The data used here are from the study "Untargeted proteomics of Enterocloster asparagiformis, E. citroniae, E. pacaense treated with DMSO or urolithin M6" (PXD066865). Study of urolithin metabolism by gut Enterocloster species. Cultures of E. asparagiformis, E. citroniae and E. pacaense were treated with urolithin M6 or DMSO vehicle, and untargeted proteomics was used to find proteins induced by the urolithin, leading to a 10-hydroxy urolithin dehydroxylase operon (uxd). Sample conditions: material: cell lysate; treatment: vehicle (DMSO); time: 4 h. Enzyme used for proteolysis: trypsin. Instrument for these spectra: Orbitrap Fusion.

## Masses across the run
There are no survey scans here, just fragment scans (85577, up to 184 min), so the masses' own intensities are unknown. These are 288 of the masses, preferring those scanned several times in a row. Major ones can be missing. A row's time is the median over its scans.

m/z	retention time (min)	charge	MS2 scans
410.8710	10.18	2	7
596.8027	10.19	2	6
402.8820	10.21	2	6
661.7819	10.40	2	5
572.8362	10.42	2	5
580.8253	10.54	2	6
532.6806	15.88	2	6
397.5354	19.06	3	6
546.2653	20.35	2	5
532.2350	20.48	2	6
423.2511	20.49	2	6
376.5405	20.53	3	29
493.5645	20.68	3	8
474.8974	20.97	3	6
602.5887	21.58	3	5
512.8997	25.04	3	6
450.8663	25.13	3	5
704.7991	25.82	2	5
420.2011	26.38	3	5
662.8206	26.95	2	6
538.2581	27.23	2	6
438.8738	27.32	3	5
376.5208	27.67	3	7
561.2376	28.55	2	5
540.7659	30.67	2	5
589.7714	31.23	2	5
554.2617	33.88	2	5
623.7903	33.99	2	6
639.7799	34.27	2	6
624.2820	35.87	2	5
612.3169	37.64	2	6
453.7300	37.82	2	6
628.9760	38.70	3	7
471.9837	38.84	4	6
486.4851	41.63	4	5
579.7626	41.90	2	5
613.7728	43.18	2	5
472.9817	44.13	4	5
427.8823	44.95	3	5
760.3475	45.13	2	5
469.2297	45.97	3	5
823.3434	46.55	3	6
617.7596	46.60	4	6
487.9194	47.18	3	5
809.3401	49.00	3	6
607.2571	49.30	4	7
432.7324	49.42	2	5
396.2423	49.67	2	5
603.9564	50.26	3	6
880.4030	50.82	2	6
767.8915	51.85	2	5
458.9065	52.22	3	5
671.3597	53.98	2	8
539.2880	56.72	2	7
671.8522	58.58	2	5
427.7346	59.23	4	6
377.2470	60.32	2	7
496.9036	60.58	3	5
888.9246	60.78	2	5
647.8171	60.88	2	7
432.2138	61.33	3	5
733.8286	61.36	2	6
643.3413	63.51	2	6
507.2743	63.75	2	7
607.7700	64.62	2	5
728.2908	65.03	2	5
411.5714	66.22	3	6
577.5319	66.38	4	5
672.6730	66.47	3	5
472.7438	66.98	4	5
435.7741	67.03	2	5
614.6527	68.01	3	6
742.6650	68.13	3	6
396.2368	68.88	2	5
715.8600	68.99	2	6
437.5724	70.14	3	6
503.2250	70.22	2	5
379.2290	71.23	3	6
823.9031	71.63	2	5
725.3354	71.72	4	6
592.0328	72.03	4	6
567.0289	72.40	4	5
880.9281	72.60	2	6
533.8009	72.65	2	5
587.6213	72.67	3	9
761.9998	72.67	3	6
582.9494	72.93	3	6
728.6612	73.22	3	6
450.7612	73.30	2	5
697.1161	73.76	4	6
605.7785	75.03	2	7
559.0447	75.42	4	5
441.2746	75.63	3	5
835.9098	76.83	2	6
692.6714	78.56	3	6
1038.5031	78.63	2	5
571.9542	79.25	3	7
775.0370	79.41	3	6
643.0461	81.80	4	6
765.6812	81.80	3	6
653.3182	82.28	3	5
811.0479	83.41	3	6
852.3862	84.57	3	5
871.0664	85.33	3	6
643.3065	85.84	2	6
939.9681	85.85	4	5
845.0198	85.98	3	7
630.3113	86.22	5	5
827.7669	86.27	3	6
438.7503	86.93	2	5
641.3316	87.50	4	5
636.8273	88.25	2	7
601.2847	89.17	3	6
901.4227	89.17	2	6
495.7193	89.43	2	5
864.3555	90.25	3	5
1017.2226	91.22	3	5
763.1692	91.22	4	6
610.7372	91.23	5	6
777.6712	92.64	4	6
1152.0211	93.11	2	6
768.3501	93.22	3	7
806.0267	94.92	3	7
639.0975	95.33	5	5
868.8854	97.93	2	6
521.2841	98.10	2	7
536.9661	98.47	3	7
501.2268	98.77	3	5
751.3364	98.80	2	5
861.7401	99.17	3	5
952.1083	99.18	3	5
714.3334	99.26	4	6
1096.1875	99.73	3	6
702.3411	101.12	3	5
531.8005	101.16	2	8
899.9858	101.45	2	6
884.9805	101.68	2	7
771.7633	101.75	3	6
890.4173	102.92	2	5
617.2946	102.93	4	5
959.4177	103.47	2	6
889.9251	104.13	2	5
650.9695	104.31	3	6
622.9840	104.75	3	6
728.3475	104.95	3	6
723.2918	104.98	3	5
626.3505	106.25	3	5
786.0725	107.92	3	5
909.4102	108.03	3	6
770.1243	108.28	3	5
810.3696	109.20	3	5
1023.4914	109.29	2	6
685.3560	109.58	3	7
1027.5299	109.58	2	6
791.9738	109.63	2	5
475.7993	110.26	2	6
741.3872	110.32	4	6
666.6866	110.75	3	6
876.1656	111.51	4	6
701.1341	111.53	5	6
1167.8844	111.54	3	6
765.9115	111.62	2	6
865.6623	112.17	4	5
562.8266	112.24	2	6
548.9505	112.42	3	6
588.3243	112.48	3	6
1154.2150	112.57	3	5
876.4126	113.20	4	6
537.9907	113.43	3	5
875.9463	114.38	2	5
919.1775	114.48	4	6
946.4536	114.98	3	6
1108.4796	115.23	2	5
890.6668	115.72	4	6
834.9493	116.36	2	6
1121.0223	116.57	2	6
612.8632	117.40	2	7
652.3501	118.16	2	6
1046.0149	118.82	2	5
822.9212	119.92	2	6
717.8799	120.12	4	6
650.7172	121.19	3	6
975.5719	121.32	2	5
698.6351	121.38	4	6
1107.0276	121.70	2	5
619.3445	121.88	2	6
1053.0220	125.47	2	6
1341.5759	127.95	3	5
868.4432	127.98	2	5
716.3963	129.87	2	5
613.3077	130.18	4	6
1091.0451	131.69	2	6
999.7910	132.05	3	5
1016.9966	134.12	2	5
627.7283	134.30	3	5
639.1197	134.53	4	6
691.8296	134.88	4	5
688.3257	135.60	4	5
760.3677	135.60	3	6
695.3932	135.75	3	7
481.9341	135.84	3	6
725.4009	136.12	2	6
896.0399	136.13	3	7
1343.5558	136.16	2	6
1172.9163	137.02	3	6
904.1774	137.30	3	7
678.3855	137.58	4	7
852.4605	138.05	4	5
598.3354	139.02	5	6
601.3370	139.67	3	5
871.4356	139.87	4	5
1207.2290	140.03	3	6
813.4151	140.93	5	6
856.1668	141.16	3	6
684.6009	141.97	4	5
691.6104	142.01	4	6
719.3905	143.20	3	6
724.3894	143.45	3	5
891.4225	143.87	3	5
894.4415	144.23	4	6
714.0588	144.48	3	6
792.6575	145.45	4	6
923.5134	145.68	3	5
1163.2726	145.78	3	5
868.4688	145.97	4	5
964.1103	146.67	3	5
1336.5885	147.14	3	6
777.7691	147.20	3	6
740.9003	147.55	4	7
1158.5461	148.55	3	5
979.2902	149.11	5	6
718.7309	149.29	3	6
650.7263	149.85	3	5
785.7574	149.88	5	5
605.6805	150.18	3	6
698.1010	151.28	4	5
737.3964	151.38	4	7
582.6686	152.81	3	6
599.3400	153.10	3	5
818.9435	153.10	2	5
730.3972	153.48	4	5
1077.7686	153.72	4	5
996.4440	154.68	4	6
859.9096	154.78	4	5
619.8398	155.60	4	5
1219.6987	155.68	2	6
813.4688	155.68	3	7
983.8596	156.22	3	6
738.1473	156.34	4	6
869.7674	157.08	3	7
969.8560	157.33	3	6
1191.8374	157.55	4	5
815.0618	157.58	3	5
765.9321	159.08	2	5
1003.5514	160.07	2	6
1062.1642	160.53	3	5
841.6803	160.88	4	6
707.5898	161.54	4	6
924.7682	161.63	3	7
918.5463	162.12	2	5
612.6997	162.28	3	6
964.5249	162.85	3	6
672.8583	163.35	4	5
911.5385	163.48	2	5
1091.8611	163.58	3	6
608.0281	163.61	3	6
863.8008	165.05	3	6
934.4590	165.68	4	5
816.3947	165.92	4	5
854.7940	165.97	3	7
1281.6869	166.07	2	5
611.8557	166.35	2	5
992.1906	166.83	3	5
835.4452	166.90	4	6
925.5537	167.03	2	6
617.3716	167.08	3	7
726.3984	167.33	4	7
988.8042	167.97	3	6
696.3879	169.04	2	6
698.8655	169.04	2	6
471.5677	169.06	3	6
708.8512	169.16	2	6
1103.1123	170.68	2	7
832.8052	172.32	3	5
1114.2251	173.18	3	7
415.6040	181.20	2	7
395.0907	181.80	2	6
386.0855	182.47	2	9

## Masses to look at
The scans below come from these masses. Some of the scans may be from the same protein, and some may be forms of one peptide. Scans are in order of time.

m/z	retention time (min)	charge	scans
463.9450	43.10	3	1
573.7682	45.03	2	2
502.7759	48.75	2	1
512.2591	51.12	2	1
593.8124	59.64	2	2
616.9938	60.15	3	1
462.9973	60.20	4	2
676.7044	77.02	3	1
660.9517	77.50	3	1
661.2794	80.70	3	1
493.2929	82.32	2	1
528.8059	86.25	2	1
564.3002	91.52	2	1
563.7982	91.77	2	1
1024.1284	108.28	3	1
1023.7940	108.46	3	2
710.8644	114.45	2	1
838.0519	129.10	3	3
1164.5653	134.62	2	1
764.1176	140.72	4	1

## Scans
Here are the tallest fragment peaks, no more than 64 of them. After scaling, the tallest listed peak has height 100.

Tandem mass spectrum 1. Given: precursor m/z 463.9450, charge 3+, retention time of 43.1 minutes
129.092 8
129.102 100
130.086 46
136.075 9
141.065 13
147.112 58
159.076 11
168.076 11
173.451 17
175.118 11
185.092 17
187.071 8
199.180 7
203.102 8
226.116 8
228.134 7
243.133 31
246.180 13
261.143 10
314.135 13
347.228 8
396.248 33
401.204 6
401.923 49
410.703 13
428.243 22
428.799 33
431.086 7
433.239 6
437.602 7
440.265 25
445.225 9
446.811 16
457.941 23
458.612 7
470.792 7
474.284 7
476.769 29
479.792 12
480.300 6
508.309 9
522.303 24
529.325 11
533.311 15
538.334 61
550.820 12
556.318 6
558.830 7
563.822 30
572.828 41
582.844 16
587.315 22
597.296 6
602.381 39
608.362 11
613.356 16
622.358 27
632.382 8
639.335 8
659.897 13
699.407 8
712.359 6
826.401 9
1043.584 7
Proposed peptide: ADKKRPSFITVK
Estimated probability: 99%
Lower-ranked matches: none
Ion assignments: y1-H2O at 129.102, y9²⁺ at 538.334, y1 at 147.112, y10³⁺ at 401.923, y1-NH3 at 130.086, b10²⁺ at 572.828, y10²⁺ at 602.381, b10-H2O²⁺ at 563.822, b11²⁺ at 622.358, y11³⁺ at 440.265, b9²⁺ at 522.303, parent-H2O³⁺ at 457.941, b11-H2O²⁺ at 613.356, y11²⁺ at 659.897, y2 at 246.180, y9-H2O²⁺ at 529.325, a2 at 159.076, b2 at 187.071, y3 at 347.228, y8²⁺ at 474.284, b9 at 1043.584

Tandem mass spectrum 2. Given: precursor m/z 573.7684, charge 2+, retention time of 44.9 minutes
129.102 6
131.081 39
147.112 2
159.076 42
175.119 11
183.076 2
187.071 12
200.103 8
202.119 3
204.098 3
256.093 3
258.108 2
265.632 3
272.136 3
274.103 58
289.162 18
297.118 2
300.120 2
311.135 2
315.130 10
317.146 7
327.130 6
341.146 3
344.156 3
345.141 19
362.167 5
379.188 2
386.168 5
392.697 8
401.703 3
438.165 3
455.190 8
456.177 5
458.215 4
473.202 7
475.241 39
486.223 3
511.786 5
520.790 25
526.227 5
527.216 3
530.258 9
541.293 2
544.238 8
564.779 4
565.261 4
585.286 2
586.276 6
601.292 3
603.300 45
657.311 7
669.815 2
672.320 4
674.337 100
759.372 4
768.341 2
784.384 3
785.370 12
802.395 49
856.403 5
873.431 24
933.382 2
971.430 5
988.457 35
Proposed peptide: SADAQAQWNR
Estimated probability: 99%
Lower-ranked matches: none
Ion assignments: y5 at 674.337, b3 at 274.103, y6 at 802.395, y4 at 603.300, b2 at 159.076, y3 at 475.241, a2 at 131.081, y8 at 988.457, y7 at 873.431, b4 at 345.141, y2 at 289.162, internal-AD at 187.071, y6-NH3 at 785.370, y1 at 175.119, internal-DAQ at 315.130, y9²⁺ at 530.258, internal-AQ at 200.103, b5-H2O at 455.190, b6 at 544.238, b5 at 473.202, y5-NH3 at 657.311, a4 at 317.146, b4-H2O at 327.130, y4-NH3 at 586.276, y8-NH3 at 971.430, internal-ADAQ at 386.168, b5-NH3 at 456.177, y7-NH3 at 856.403, b6-H2O at 526.227, y3-NH3 at 458.215, y6²⁺ at 401.703, b3-H2O at 256.093, y8-NH3²⁺ at 486.223, y2-NH3 at 272.136, y4-H2O at 585.286, internal-ADA at 258.108

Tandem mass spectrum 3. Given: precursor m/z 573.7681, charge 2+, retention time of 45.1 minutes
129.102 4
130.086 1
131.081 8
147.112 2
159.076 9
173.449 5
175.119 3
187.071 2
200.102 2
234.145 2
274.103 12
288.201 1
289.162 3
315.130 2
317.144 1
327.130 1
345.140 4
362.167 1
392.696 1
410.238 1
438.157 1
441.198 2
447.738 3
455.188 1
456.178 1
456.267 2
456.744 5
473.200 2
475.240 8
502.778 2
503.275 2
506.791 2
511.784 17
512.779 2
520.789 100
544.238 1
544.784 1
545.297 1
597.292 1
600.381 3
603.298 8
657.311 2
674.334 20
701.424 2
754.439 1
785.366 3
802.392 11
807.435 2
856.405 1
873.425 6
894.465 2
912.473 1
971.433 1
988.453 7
Same precursor as scan 2 and at about the same time. Recurring here: scan 2's y1, y2, y3, y4, y5, y6, y7 and y8.
Proposed peptide: SADAQAQWNR
Estimated probability: 99%
Lower-ranked matches: none
Ion assignments: y5 at 674.334, b3 at 274.103, y6 at 802.392, b2 at 159.076, y4 at 603.298, a2 at 131.081, y3 at 475.240, y8 at 988.453, y7 at 873.425, b4 at 345.140, y2 at 289.162, y1 at 175.119, y6-NH3 at 785.366, internal-DAQ at 315.130, b5 at 473.200, y5-NH3 at 657.311, b6 at 544.238, y8-NH3 at 971.433, b5-H2O at 455.188, a4 at 317.144, b5-NH3 at 456.178, y7-NH3 at 856.405, b4-H2O at 327.130

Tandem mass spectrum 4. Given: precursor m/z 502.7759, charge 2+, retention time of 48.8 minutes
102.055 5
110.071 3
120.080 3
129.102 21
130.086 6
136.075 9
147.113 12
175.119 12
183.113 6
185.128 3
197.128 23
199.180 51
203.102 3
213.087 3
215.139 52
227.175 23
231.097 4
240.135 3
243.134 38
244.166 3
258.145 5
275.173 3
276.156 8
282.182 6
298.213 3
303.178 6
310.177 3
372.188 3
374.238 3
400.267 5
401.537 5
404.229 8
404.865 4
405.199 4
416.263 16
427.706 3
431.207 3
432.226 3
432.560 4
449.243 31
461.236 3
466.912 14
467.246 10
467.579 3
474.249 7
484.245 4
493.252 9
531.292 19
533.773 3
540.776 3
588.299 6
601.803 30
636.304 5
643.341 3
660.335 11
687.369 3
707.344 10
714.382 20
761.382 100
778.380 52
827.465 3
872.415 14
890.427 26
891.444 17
Proposed peptide: ILAADM(ox)VQK
Estimated probability: 99%
Lower-ranked matches: none
Ion assignments: y7 at 778.380, a2 at 199.180, b2 at 227.175, y1-H2O at 129.102, y7-CH4SO at 714.382, y1 at 147.113, y6 at 707.344, y1-NH3 at 130.086, y5 at 636.304, y2-NH3 at 258.145, y6-CH4SO at 643.341, y2 at 275.173, y8-CH4SO at 827.465, b3 at 298.213, y3 at 374.238

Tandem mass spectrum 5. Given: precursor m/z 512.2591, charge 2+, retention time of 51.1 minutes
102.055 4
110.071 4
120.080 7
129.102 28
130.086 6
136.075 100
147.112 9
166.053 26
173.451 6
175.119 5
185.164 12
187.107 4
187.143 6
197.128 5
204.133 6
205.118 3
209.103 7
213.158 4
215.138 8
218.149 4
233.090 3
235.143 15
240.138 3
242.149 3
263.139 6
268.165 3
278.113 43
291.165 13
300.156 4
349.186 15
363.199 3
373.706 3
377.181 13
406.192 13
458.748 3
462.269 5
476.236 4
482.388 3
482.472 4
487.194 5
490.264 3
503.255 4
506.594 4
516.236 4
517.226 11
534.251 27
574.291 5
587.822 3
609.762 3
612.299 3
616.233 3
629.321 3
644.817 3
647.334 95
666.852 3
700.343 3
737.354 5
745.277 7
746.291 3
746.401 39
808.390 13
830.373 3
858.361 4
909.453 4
Proposed peptide: GGYVLQDSGK
Estimated probability: 99%
Lower-ranked matches: none
Ion assignments: immonium Y at 136.075, y6 at 647.334, b3 at 278.113, y7 at 746.401, y1-H2O at 129.102, y5 at 534.251, a4 at 349.186, internal-YV-CO at 235.143, y3 at 291.165, y4 at 406.192, b4 at 377.181, internal-VL-CO at 185.164, y5-NH3 at 517.226, y1 at 147.112, y2 at 204.133, internal-YV at 263.139, y1-NH3 at 130.086, a5 at 462.269, y5-H2O at 516.236, internal-VL at 213.158, y2-NH3 at 187.107, parent-H2O²⁺ at 503.255, b5 at 490.264, internal-LQ at 242.149, y6-H2O at 629.321, y7²⁺ at 373.706

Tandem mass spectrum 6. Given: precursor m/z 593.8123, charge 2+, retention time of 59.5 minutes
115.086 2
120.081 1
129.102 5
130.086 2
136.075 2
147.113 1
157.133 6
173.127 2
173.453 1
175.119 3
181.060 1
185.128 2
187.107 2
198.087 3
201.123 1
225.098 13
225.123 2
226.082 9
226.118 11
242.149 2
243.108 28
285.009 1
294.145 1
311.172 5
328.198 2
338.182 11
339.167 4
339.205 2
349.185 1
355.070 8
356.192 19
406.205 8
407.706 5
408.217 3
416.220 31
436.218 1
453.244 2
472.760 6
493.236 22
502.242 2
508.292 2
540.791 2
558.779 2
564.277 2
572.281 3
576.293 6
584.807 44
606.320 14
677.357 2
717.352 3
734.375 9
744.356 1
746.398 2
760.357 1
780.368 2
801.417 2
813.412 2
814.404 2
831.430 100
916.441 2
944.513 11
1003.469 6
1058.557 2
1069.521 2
Proposed peptide: QNLPQLSGSSR
Estimated probability: 99%
Lower-ranked matches: none
Ion assignments: y8 at 831.430, parent-H2O²⁺ at 584.807, y8²⁺ at 416.220, b2 at 243.108, y5 at 493.236, b3 at 356.192, y6 at 606.320, b2-H2O at 225.098, b3-H2O at 338.182, y9 at 944.513, internal-PQ at 226.118, y7 at 734.375, b2-NH3 at 226.082, y4 at 406.205, y9²⁺ at 472.760, y8-NH3²⁺ at 407.706, b3-NH3 at 339.167, y1 at 175.119, y7-NH3 at 717.352, b6-NH3 at 677.357, b4 at 453.244, b5-NH3 at 564.277, y8-NH3 at 814.404, y10 at 1058.557, a3 at 328.198, y8-H2O at 813.412, internal-LPQ at 339.205, internal-QL at 242.149, internal-LS-CO at 173.127, b4-NH3 at 436.218, y3 at 349.185, internal-LS at 201.123

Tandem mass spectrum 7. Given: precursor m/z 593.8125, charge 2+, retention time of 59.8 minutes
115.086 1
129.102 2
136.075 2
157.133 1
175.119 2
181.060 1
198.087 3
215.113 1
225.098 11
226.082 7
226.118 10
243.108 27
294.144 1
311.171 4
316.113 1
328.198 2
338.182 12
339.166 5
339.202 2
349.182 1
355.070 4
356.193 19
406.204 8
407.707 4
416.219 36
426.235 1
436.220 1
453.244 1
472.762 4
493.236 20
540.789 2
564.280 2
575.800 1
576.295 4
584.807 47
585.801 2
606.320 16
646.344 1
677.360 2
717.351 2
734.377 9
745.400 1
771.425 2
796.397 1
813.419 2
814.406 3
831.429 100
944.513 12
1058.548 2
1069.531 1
The same precursor as scan 6 and at about the same time. Recurring here: that scan's y5, y6, y7, y8, y8²⁺, y9, y9²⁺ and y10.
Proposed peptide: QNLPQLSGSSR
Estimated probability: 99%
Lower-ranked matches: none
Ion assignments: y8 at 831.429, parent-H2O²⁺ at 584.807, y8²⁺ at 416.219, b2 at 243.108, y5 at 493.236, b3 at 356.193, y6 at 606.320, y9 at 944.513, b3-H2O at 338.182, b2-H2O at 225.098, internal-PQ at 226.118, y7 at 734.377, y4 at 406.204, b2-NH3 at 226.082, b3-NH3 at 339.166, y8-NH3²⁺ at 407.707, y9²⁺ at 472.762, y8-NH3 at 814.406, b6-NH3 at 677.360, internal-LPQ at 339.202, y1 at 175.119, y8-H2O at 813.419, a3 at 328.198, y7-NH3 at 717.351, b5-NH3 at 564.280, y10 at 1058.548, b4-NH3 at 436.220, b4 at 453.244, y3 at 349.182, a2 at 215.113, internal-PQLS at 426.235

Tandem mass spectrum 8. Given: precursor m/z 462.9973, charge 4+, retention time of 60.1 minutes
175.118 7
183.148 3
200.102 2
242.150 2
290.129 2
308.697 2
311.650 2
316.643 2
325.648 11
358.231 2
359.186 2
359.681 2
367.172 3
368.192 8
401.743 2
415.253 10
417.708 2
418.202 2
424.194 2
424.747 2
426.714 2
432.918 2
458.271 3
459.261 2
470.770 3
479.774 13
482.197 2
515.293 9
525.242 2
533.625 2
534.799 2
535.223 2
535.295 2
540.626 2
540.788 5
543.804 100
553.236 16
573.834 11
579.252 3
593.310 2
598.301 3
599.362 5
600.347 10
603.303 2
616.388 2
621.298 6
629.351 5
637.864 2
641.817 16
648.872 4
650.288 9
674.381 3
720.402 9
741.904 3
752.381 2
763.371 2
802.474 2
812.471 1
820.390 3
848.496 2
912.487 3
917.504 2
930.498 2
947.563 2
Proposed peptide: ASAHGEPLGAENVTALRR
Estimated probability: 99%
Lower-ranked matches: none
Ion assignments: y10²⁺ at 543.804, b6 at 553.236, y8²⁺ at 479.774, b7²⁺ at 325.648, y7²⁺ at 415.253, y11²⁺ at 600.347, y9²⁺ at 515.293, b7 at 650.288, y1 at 175.118, y5-NH3 at 599.362, y12²⁺ at 648.872, y14²⁺ at 741.904, y8-H2O²⁺ at 470.770, b4 at 367.172, b9 at 820.390, y10-NH3²⁺ at 535.295, y10-H2O²⁺ at 534.799, y15³⁺ at 540.626, a6 at 525.242, y5 at 616.388, internal-LGA at 242.150, b8 at 763.371, y6²⁺ at 358.231, y12³⁺ at 432.918, b6-H2O at 535.223, y17³⁺ at 593.310, y5²⁺ at 308.697, b7-H2O²⁺ at 316.643, b5 at 424.194, y7-NH3 at 812.471

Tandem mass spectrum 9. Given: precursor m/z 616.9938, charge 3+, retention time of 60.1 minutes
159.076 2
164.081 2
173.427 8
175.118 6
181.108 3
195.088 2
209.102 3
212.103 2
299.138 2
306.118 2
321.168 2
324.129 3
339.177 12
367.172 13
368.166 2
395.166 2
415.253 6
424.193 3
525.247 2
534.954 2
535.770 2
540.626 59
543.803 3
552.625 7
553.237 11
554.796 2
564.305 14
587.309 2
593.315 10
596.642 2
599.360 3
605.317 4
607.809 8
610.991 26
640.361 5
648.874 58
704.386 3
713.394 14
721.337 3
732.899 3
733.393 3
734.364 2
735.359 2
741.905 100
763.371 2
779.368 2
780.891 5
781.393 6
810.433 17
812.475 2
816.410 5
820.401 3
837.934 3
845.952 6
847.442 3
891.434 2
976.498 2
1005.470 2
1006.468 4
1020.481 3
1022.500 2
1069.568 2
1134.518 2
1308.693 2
The same neutral mass as scan 8, in a different charge state and at about the same time. Recurring here: that scan's b9, y1, y7²⁺, y10²⁺, y12²⁺, y14²⁺, y15³⁺ and y17³⁺.
Proposed peptide: ASAHGEPLGAENVTALRR
Estimated probability: 99%
Lower-ranked matches: none
Ion assignments: y14²⁺ at 741.905, y15³⁺ at 540.626, y12²⁺ at 648.874, parent-H2O³⁺ at 610.991, y15²⁺ at 810.433, y16³⁺ at 564.305, y13²⁺ at 713.394, b4 at 367.172, a4 at 339.177, b6 at 553.237, y17³⁺ at 593.315, y7²⁺ at 415.253, y1 at 175.118, y16²⁺ at 845.952, y12-NH3²⁺ at 640.361, b17²⁺ at 837.934, b5 at 424.193, y14-NH3²⁺ at 733.393, y13-H2O²⁺ at 704.386, internal-AH at 209.102, y5-NH3 at 599.360, y10²⁺ at 543.803, b9 at 820.401, internal-HGE at 324.129, y14-H2O²⁺ at 732.899, internal-AH-CO at 181.108, b11 at 1020.481, b3-H2O at 212.103, b8 at 763.371, b2 at 159.076, y10-NH3 at 1069.568, y7-NH3 at 812.475, b10 at 891.434, internal-HGE-H2O at 306.118, internal-AHGE at 395.166, internal-HG at 195.088, b12 at 1134.518

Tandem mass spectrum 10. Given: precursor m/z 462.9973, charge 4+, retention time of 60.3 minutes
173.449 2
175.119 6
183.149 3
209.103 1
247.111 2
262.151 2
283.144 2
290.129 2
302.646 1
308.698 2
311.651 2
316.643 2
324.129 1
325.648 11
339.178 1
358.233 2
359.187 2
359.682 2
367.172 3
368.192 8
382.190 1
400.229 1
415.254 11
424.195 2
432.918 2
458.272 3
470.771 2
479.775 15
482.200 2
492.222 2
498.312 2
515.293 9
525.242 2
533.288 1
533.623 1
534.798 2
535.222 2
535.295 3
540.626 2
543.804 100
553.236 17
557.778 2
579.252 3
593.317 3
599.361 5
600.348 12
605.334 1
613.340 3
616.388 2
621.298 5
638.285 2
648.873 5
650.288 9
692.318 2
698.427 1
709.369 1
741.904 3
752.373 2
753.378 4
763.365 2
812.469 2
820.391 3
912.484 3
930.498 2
The same precursor as scan 8 and at about the same time. The peaks in common include that scan's y9²⁺, y10²⁺, y11²⁺, y12²⁺, y12³⁺, y14²⁺, y15³⁺ and y17³⁺.
Proposed peptide: ASAHGEPLGAENVTALRR
Estimated probability: 99%
Lower-ranked matches: none
Ion assignments: y10²⁺ at 543.804, b6 at 553.236, y8²⁺ at 479.775, y11²⁺ at 600.348, y7²⁺ at 415.254, b7²⁺ at 325.648, y9²⁺ at 515.293, b7 at 650.288, y1 at 175.119, y5-NH3 at 599.361, y12²⁺ at 648.873, y10-NH3²⁺ at 535.295, b4 at 367.172, b9 at 820.391, y14²⁺ at 741.904, y17³⁺ at 593.317, y8-H2O²⁺ at 470.771, y10-H2O²⁺ at 534.798, y15³⁺ at 540.626, a6 at 525.242, y5²⁺ at 308.698, y5 at 616.388, y6²⁺ at 358.233, b7-H2O²⁺ at 316.643, b5 at 424.195, y12³⁺ at 432.918, y4-NH3 at 498.312, b6-H2O at 535.222, y7-NH3 at 812.469, a4 at 339.178, b8²⁺ at 382.190, internal-HGE at 324.129, y6-NH3 at 698.427, internal-AH at 209.103

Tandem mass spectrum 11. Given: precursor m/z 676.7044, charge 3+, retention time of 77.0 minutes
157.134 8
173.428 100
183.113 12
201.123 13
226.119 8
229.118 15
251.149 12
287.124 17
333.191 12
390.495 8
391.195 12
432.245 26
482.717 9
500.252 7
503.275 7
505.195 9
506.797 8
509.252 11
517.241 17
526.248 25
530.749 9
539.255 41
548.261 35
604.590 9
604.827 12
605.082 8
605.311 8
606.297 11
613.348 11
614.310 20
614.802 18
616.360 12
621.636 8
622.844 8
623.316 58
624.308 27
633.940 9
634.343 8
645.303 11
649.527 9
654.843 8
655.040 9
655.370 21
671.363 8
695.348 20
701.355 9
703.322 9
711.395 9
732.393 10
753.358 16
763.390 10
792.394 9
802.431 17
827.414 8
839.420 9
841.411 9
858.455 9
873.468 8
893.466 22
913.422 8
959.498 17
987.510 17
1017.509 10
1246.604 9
Proposed peptide: LKDRIPGLM(ox)GGAADLAPSTK via the M+1 peak
Estimated probability: 90%
Lower-ranked matches: none
Ion assignments: y13²⁺ at 624.308, y4 at 432.245, y18²⁺ at 893.466, parent-CH4SO³⁺ M+1 at 655.370, y11 at 987.510, y8 at 802.431, y6 at 616.360, b12-NH3²⁺ at 604.827, b12²⁺ at 613.348, y15²⁺ at 701.355, parent-CH4SO³⁺ at 655.040, y9 at 873.468, y5 at 503.275

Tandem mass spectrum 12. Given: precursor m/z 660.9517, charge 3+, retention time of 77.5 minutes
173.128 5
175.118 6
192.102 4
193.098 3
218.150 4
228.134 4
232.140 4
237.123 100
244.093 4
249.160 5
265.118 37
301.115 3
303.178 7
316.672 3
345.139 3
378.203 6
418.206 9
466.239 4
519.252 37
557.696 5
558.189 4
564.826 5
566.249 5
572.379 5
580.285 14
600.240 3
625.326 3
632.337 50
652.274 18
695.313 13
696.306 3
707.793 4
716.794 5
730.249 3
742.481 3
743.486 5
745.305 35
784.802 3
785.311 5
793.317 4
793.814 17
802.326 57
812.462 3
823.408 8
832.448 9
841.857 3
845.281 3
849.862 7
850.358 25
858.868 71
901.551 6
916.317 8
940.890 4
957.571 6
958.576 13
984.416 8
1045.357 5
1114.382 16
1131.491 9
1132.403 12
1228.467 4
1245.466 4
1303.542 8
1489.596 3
Proposed peptide: TYLNGEGDFC[+58.0055]KDNYAGR
Estimated probability: 90%
Lower-ranked matches: none
Ion assignments: a2 at 237.123, y15²⁺ at 858.868, y14²⁺ at 802.326, b2 at 265.118, y13²⁺ at 745.305, b8 at 850.358, y11²⁺ at 652.274, y14-NH3²⁺ at 793.814, y5 at 580.285, y6 at 695.313, y9 at 1131.491, y8 at 984.416, y7 at 823.408, y11 at 1303.542, y15-H2O²⁺ at 849.862, y3 at 303.178, b3 at 378.203, y1 at 175.118, y12²⁺ at 716.794, y9²⁺ at 566.249, y4 at 466.239, y12-H2O²⁺ at 707.793, internal-LN at 228.134, internal-GEG at 244.093, y2 at 232.140, y14-H2O²⁺ at 793.317, y13 at 1489.596, internal-NGE at 301.115

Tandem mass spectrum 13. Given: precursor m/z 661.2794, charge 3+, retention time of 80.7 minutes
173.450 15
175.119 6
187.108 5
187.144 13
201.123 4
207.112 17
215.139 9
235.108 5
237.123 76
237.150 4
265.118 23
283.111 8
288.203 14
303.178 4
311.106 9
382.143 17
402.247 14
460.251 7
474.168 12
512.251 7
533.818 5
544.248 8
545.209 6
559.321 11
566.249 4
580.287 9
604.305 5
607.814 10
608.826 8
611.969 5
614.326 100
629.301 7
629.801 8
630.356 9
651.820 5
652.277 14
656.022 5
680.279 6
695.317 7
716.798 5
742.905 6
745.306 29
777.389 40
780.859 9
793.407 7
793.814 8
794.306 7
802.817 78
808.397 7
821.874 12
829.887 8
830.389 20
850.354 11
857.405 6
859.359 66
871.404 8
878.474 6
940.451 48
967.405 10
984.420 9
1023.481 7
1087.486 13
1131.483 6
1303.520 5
Relative to scan 12, this peptide measures about 0.98 Da heavier. Recurring here: scan 12's y6, y8, y9, y9²⁺, y11, y11²⁺, y12²⁺ and y13²⁺. Shifted by that mass, divided by the ion's charge: scan 12's y14²⁺ to 802.817, y15²⁺ to 859.359.
Proposed peptide: TYLN[+0.9840]GEGDFC[+58.0055]KDNYAGR
Estimated probability: 90%
Lower-ranked matches: none
Ion assignments: y14²⁺ at 802.817, a2 at 237.123, y15²⁺ at 859.359, y13²⁺ at 745.306, b2 at 265.118, internal-YA-CO at 207.112, y11²⁺ at 652.277, y15-H2O²⁺ at 850.354, y8-NH3 at 967.405, y5 at 580.287, y8 at 984.420, y14-H2O²⁺ at 793.814, y14-NH3²⁺ at 794.306, y6 at 695.317, y1 at 175.119, y9 at 1131.483, internal-YA at 235.108, y12²⁺ at 716.798, y11 at 1303.520, y3 at 303.178, y9²⁺ at 566.249

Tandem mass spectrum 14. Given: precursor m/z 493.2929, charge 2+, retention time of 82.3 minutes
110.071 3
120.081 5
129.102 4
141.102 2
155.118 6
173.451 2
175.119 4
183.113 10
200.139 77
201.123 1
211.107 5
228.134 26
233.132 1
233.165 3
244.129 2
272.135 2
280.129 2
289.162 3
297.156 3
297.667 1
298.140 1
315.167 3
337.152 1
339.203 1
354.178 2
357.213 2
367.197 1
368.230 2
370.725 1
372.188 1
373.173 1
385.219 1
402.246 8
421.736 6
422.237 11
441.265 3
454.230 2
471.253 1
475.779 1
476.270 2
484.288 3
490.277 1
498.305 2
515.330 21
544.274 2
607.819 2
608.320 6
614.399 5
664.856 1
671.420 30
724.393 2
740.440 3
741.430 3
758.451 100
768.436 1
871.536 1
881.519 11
Proposed peptide: NLSGVLLNR
Estimated probability: 99%
Lower-ranked matches: none
Ion assignments: y7 at 758.451, a2 at 200.139, y6 at 671.420, b2 at 228.134, y4 at 515.330, internal-LS-H2O at 183.113, y3 at 402.246, y5 at 614.399, b2-NH3 at 211.107, y1 at 175.119, y2 at 289.162, y7-H2O at 740.440, b3 at 315.167, y7-NH3 at 741.430, parent-H2O²⁺ at 484.288, b3-H2O at 297.156, internal-SGV at 244.129, internal-LSGV at 357.213, y2-NH3 at 272.135, y4-NH3 at 498.305, b5-NH3 at 454.230, b4-H2O at 354.178, internal-LS at 201.123, y7-H2O²⁺ at 370.725, y3-NH3 at 385.219, y8 at 871.536, b4 at 372.188, b5 at 471.253, b3-NH3 at 298.140

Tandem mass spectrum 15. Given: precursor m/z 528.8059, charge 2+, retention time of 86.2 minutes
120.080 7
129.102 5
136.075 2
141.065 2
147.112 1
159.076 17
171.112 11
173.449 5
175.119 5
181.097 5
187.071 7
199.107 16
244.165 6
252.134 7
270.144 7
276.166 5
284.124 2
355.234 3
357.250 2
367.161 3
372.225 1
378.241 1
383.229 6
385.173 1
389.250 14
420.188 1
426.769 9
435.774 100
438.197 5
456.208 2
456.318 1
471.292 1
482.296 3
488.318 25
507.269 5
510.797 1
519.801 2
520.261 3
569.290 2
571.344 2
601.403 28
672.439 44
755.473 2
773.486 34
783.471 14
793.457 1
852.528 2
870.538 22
Proposed peptide: DAPTALVLTR
Estimated probability: 99%
Lower-ranked matches: none
Ion assignments: y8²⁺ at 435.774, y6 at 672.439, y7 at 773.486, y5 at 601.403, y4 at 488.318, y8 at 870.538, a2 at 159.076, internal-PT at 199.107, y3 at 389.250, internal-PT-CO at 171.112, y8-H2O²⁺ at 426.769, internal-APT at 270.144, internal-APT-H2O at 252.134, b2 at 187.071, internal-PTAL at 383.229, y1 at 175.119, y2 at 276.166, internal-PT-H2O at 181.097, b5-H2O at 438.197, b4-H2O at 367.161, internal-PTALV at 482.296, y8-H2O at 852.528, b6 at 569.290, b5 at 456.208, y7-H2O at 755.473, b3 at 284.124, parent-H2O²⁺ at 519.801, b4 at 385.173, y9²⁺ at 471.292, y7-H2O²⁺ at 378.241, y3-NH3 at 372.225

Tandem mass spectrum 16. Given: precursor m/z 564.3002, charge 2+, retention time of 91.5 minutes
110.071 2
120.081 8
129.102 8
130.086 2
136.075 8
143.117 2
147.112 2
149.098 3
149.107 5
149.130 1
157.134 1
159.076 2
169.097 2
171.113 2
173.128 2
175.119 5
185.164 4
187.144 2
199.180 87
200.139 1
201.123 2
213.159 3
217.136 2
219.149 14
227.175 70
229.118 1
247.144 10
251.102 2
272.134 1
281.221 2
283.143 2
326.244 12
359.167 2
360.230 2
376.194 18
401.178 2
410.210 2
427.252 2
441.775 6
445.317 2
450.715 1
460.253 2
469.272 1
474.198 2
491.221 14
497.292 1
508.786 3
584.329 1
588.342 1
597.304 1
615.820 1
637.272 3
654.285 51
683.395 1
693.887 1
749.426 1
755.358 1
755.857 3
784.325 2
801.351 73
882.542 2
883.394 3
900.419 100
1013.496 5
Proposed peptide: LIVFYDSNR via the M+1 peak
Estimated probability: 99%
Lower-ranked matches: none
Ion assignments: y7 at 900.419, a2 at 199.180, y6 at 801.351, b2 at 227.175, y5 at 654.285, y3 at 376.194, y4 at 491.221, internal-VF-CO at 219.149, b3 at 326.244, internal-VF at 247.144, immonium F at 120.081, immonium Y at 136.075, y1 at 175.119, y8 at 1013.496, internal-IV-CO at 185.164, y7-NH3 at 883.394, internal-IV at 213.159, y6-NH3 at 784.325, y6²⁺ at 401.178, internal-IVF at 360.230, y4-NH3 at 474.198, y3-NH3 at 359.167, internal-VFY at 410.210, y2-NH3 at 272.134, y7²⁺ at 450.715

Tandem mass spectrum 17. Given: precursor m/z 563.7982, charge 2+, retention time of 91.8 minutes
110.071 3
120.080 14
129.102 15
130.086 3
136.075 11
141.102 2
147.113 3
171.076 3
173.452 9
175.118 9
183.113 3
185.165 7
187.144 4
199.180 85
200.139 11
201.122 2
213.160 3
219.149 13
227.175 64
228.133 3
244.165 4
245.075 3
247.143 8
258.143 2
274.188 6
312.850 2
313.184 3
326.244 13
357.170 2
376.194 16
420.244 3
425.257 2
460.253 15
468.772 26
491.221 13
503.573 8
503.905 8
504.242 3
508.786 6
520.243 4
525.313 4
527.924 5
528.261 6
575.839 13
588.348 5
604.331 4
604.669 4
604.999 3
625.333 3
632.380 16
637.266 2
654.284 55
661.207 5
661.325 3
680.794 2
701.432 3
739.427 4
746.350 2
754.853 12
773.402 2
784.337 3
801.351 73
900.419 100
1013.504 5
Proposed peptide: LIVFYDSNR
Estimated probability: 99%
Lower-ranked matches: none
Ion assignments: y7 at 900.419, a2 at 199.180, y6 at 801.351, b2 at 227.175, y5 at 654.284, y3 at 376.194, immonium F at 120.080, internal-VF-CO at 219.149, b3 at 326.244, y4 at 491.221, immonium Y at 136.075, y1 at 175.118, internal-VF at 247.143, internal-IV-CO at 185.165, y8 at 1013.504, internal-IV at 213.160

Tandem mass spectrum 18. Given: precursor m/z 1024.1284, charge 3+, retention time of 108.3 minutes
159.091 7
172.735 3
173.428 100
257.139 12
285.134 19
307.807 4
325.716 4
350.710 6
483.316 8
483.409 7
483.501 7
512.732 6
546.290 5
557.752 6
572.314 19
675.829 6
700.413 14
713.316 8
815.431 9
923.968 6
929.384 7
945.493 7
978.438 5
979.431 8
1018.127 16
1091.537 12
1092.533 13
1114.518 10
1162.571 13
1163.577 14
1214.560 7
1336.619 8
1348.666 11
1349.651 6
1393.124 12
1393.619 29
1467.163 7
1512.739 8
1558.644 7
Proposed peptide: HFNGDAAESLAADEEYWAFEDKPQATR via the M+2 peak
Estimated probability: 85%
Lower-ranked matches: none
Ion assignments: b2 at 285.134, y5 at 572.314, y10 M+1 at 1163.577, y6 at 700.413, y10 at 1162.571, y9 M+1 at 1092.533, y9 at 1091.537, a2 at 257.139, y11 at 1348.666, y7 at 815.431, b9 at 929.384, immonium W at 159.091, b10-H2O²⁺ at 512.732, y6²⁺ at 350.710, y16²⁺ at 978.438

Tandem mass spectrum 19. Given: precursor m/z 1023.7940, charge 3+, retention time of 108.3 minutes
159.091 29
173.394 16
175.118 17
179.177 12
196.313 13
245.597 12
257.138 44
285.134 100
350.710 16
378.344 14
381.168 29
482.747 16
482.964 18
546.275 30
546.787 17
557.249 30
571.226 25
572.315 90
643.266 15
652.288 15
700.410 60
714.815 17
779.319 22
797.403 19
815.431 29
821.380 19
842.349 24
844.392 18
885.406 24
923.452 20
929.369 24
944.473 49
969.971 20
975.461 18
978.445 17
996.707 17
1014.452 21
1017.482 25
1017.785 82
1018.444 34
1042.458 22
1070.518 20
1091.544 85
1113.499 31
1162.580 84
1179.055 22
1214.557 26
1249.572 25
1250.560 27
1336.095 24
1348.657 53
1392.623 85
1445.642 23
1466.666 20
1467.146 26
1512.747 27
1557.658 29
Proposed peptide: HFNGDAAESLAADEEYWAFEDKPQATR via the M+1 peak
Estimated probability: 99%
Lower-ranked matches: none
Ion assignments: b2 at 285.134, y5 at 572.315, y25²⁺ at 1392.623, y9 at 1091.544, y10 at 1162.580, parent-NH3³⁺ at 1017.785, y6 at 700.410, y11 at 1348.657, y8 at 944.473, a2 at 257.138, b11 at 1113.499, y9²⁺ at 546.275, b11²⁺ at 557.249, immonium W at 159.091, b15 at 1557.658, b3-H2O at 381.168, y7 at 815.431, y22²⁺ at 1249.572, b5 at 571.226, b9 at 929.369, y14²⁺ at 885.406, b8 at 842.349, b15²⁺ at 779.319, b10 at 1042.458, y18²⁺ at 1070.518, y16²⁺ at 978.445, b14²⁺ at 714.815, y1 at 175.118, y6²⁺ at 350.710

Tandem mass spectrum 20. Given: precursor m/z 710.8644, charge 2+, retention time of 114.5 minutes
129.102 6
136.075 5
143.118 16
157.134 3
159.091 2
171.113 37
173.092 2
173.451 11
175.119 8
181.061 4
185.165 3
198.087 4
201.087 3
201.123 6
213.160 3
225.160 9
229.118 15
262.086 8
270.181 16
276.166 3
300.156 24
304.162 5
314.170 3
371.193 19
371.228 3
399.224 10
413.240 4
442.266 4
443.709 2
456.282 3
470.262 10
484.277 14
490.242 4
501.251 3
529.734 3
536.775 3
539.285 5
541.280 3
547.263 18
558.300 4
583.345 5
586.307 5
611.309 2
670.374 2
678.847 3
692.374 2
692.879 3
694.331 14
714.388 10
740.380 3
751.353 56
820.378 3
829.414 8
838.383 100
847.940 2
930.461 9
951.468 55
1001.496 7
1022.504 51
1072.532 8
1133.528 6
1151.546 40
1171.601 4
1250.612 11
Proposed peptide: VAVEALSGFGWER
Estimated probability: 99%
Lower-ranked matches: none
Ion assignments: y7 at 838.383, y6 at 751.353, y8 at 951.468, y9 at 1022.504, y10 at 1151.546, b2 at 171.113, internal-AVE at 300.156, internal-AVEA at 371.193, y4 at 547.263, a2 at 143.118, b3 at 270.181, internal-VE at 229.118, y5 at 694.331, y11 at 1250.612, b5 at 470.262, b4 at 399.224, y1 at 175.119, internal-LS at 201.123, y10-H2O at 1133.528, b6 at 583.345, y2 at 304.162, a5 at 442.266, y3 at 490.242, internal-VEAL at 413.240, y7-H2O at 820.378, internal-EAL at 314.170, internal-EA at 201.087, a4 at 371.228, b7 at 670.374, immonium W at 159.091, internal-EA-CO at 173.092

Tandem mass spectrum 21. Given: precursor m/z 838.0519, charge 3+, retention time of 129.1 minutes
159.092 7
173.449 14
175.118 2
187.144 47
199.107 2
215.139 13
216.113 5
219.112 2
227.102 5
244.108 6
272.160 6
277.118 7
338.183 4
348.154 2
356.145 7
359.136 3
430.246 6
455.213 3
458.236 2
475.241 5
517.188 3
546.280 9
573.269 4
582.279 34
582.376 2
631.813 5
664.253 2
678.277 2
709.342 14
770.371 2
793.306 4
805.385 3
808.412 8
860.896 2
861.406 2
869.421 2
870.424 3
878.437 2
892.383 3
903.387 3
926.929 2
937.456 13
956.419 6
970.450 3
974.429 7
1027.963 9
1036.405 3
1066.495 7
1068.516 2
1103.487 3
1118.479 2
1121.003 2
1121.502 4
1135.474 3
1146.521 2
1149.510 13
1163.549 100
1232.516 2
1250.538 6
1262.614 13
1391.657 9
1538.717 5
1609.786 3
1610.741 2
Proposed peptide: TLGWDSDQAFEVPEEVYAHYR
Estimated probability: 99%
Lower-ranked matches: none
Ion assignments: y9 at 1163.549, a2 at 187.144, y9²⁺ at 582.279, y5 at 709.342, y19²⁺ at 1149.510, b2 at 215.139, y7 at 937.456, y10 at 1262.614, y17²⁺ at 1027.963, y4 at 546.280, y11 at 1391.657, y6 at 808.412, immonium W at 159.092, internal-FE at 277.118, y8 at 1066.495, internal-PEE at 356.145, b9 at 974.429, internal-GW at 244.108, a4 at 430.246, b3 at 272.160, b11 at 1250.538, b9-H2O at 956.419, internal-GW-CO at 216.113, y10²⁺ at 631.813, y12 at 1538.717, y3 at 475.241, internal-PE at 227.102, y2 at 338.183, b10 at 1121.502, b5 at 573.269, y16²⁺ at 970.450, b8 at 903.387, b10-H2O at 1103.487, internal-GWD at 359.136, internal-EVPE at 455.213, y13 at 1609.786, y13²⁺ at 805.385, y14-NH3²⁺ M+1 at 861.406, internal-AFE at 348.154, y9-NH3 at 1146.521, b11-H2O at 1232.516, internal-AF at 219.112, b4 at 458.236, y1 at 175.118, y15²⁺ at 926.929, y14²⁺ at 869.421, y14-NH3²⁺ at 860.896, internal-PE-CO at 199.107, y18²⁺ at 1121.003

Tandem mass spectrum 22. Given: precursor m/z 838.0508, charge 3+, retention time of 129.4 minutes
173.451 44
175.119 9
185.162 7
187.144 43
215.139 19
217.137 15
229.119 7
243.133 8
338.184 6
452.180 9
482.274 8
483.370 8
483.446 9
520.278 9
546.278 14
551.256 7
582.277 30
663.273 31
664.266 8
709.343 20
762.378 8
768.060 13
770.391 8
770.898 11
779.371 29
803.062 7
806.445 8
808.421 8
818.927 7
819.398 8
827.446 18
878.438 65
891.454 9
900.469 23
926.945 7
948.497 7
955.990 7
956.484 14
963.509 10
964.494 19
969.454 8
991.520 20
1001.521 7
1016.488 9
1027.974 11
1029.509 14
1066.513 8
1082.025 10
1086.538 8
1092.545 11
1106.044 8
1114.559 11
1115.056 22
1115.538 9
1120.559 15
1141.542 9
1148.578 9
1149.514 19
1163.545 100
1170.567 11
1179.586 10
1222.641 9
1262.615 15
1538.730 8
Same precursor as scan 21 and at about the same time. The peaks in common include that scan's y8, y9, y9²⁺, y10, y12, y15²⁺, y17²⁺ and y19²⁺.
Proposed peptide: TLGWDSDQAFEVPEEVYAHYR
Estimated probability: 99%
Lower-ranked matches: none
Ion assignments: y9 at 1163.545, a2 at 187.144, y9²⁺ at 582.277, y5 at 709.343, b2 at 215.139, y19²⁺ at 1149.514, y10 at 1262.615, y4 at 546.278, y17²⁺ at 1027.974, y1 at 175.119, y8 at 1066.513, y12 at 1538.730, y6 at 808.421, y15²⁺ at 926.945, y2 at 338.184

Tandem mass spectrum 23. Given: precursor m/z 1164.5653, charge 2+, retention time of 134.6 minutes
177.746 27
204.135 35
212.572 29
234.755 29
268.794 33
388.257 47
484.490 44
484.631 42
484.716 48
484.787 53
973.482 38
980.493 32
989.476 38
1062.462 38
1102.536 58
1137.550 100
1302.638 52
Proposed peptide: MEAFGFQTLTVEDGNDLAAIGK via the M+1 peak
Estimated probability: 60%
Lower-ranked matches: none
Ion assignments: y11 at 1102.536, y13 at 1302.638, y4 at 388.257, y10 at 973.482, y2 at 204.135

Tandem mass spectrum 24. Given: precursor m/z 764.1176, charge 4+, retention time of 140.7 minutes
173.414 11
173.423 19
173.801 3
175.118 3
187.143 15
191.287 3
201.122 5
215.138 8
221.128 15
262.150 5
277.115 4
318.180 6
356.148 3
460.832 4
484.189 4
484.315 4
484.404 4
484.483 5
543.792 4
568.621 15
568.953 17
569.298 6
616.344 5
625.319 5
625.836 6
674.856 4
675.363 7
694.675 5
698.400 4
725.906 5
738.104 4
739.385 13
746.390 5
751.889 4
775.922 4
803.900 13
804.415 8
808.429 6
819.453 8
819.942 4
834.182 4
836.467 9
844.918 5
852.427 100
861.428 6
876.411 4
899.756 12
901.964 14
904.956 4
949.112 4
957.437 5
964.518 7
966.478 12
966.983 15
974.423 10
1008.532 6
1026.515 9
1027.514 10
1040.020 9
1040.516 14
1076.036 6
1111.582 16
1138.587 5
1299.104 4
Proposed peptide: TLGWDSDQAFEVPEEVYAHYRELAAR via the M+1 peak
Estimated probability: 90%
Lower-ranked matches: none
Ion assignments: y14²⁺ at 852.427, y14³⁺ M+1 at 568.953, y16²⁺ M+1 at 966.983, a2 at 187.143, y14³⁺ at 568.621, y15²⁺ at 901.964, y17²⁺ M+1 at 1040.516, y12²⁺ at 739.385, y13²⁺ at 803.900, y16²⁺ at 966.478, b9 at 974.423, y17²⁺ at 1040.020, b2 at 215.138, y11²⁺ M+1 at 675.363, y10²⁺ at 625.319, y11²⁺ at 674.856, y9²⁺ at 543.792, y6-NH3 at 698.400, y1 at 175.118

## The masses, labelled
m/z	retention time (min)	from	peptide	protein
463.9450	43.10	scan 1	ADKKRPSFITVK	tkt
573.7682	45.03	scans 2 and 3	SADAQAQWNR	tkt
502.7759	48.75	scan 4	ILAADM(ox)VQK	tkt
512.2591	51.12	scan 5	GGYVLQDSGK	tkt
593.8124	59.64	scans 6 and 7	QNLPQLSGSSR	tkt
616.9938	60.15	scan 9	ASAHGEPLGAENVTALRR	tkt
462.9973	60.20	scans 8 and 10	ASAHGEPLGAENVTALRR	tkt
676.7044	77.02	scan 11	LKDRIPGLM(ox)GGAADLAPSTK via the M+1 peak	tkt
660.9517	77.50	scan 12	TYLNGEGDFC[+58.0055]KDNYAGR	tkt
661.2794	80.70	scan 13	TYLN[+0.9840]GEGDFC[+58.0055]KDNYAGR	tkt
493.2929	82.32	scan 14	NLSGVLLNR	tkt
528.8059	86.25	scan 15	DAPTALVLTR	tkt
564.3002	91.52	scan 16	LIVFYDSNR via the M+1 peak	tkt
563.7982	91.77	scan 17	LIVFYDSNR	tkt
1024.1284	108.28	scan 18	HFNGDAAESLAADEEYWAFEDKPQATR via the M+2 peak	tkt
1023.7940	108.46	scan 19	HFNGDAAESLAADEEYWAFEDKPQATR via the M+1 peak	tkt
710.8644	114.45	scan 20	VAVEALSGFGWER	tkt
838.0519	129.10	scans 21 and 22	TLGWDSDQAFEVPEEVYAHYR	tkt
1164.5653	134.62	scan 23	MEAFGFQTLTVEDGNDLAAIGK via the M+1 peak (uncertain)	tkt, if the peptide is right
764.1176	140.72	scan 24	TLGWDSDQAFEVPEEVYAHYRELAAR via the M+1 peak	tkt

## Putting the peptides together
- Scans 1, 2, 3, 4, 5, 6, 7, 8, 9, 10, 11, 12, 13, 14, 15, 16, 17, 18, 19, 20, 21, 22 and 24: 15 peptides of Transketolase (tkt, C0CUV7, [Clostridium] asparagiforme). These scans cover residues 14-22, 179-187, 234-245, 259-312, 331-403, 511-531, 536-545 and 607-619 of its 662 residues. Scan 23 may belong here too.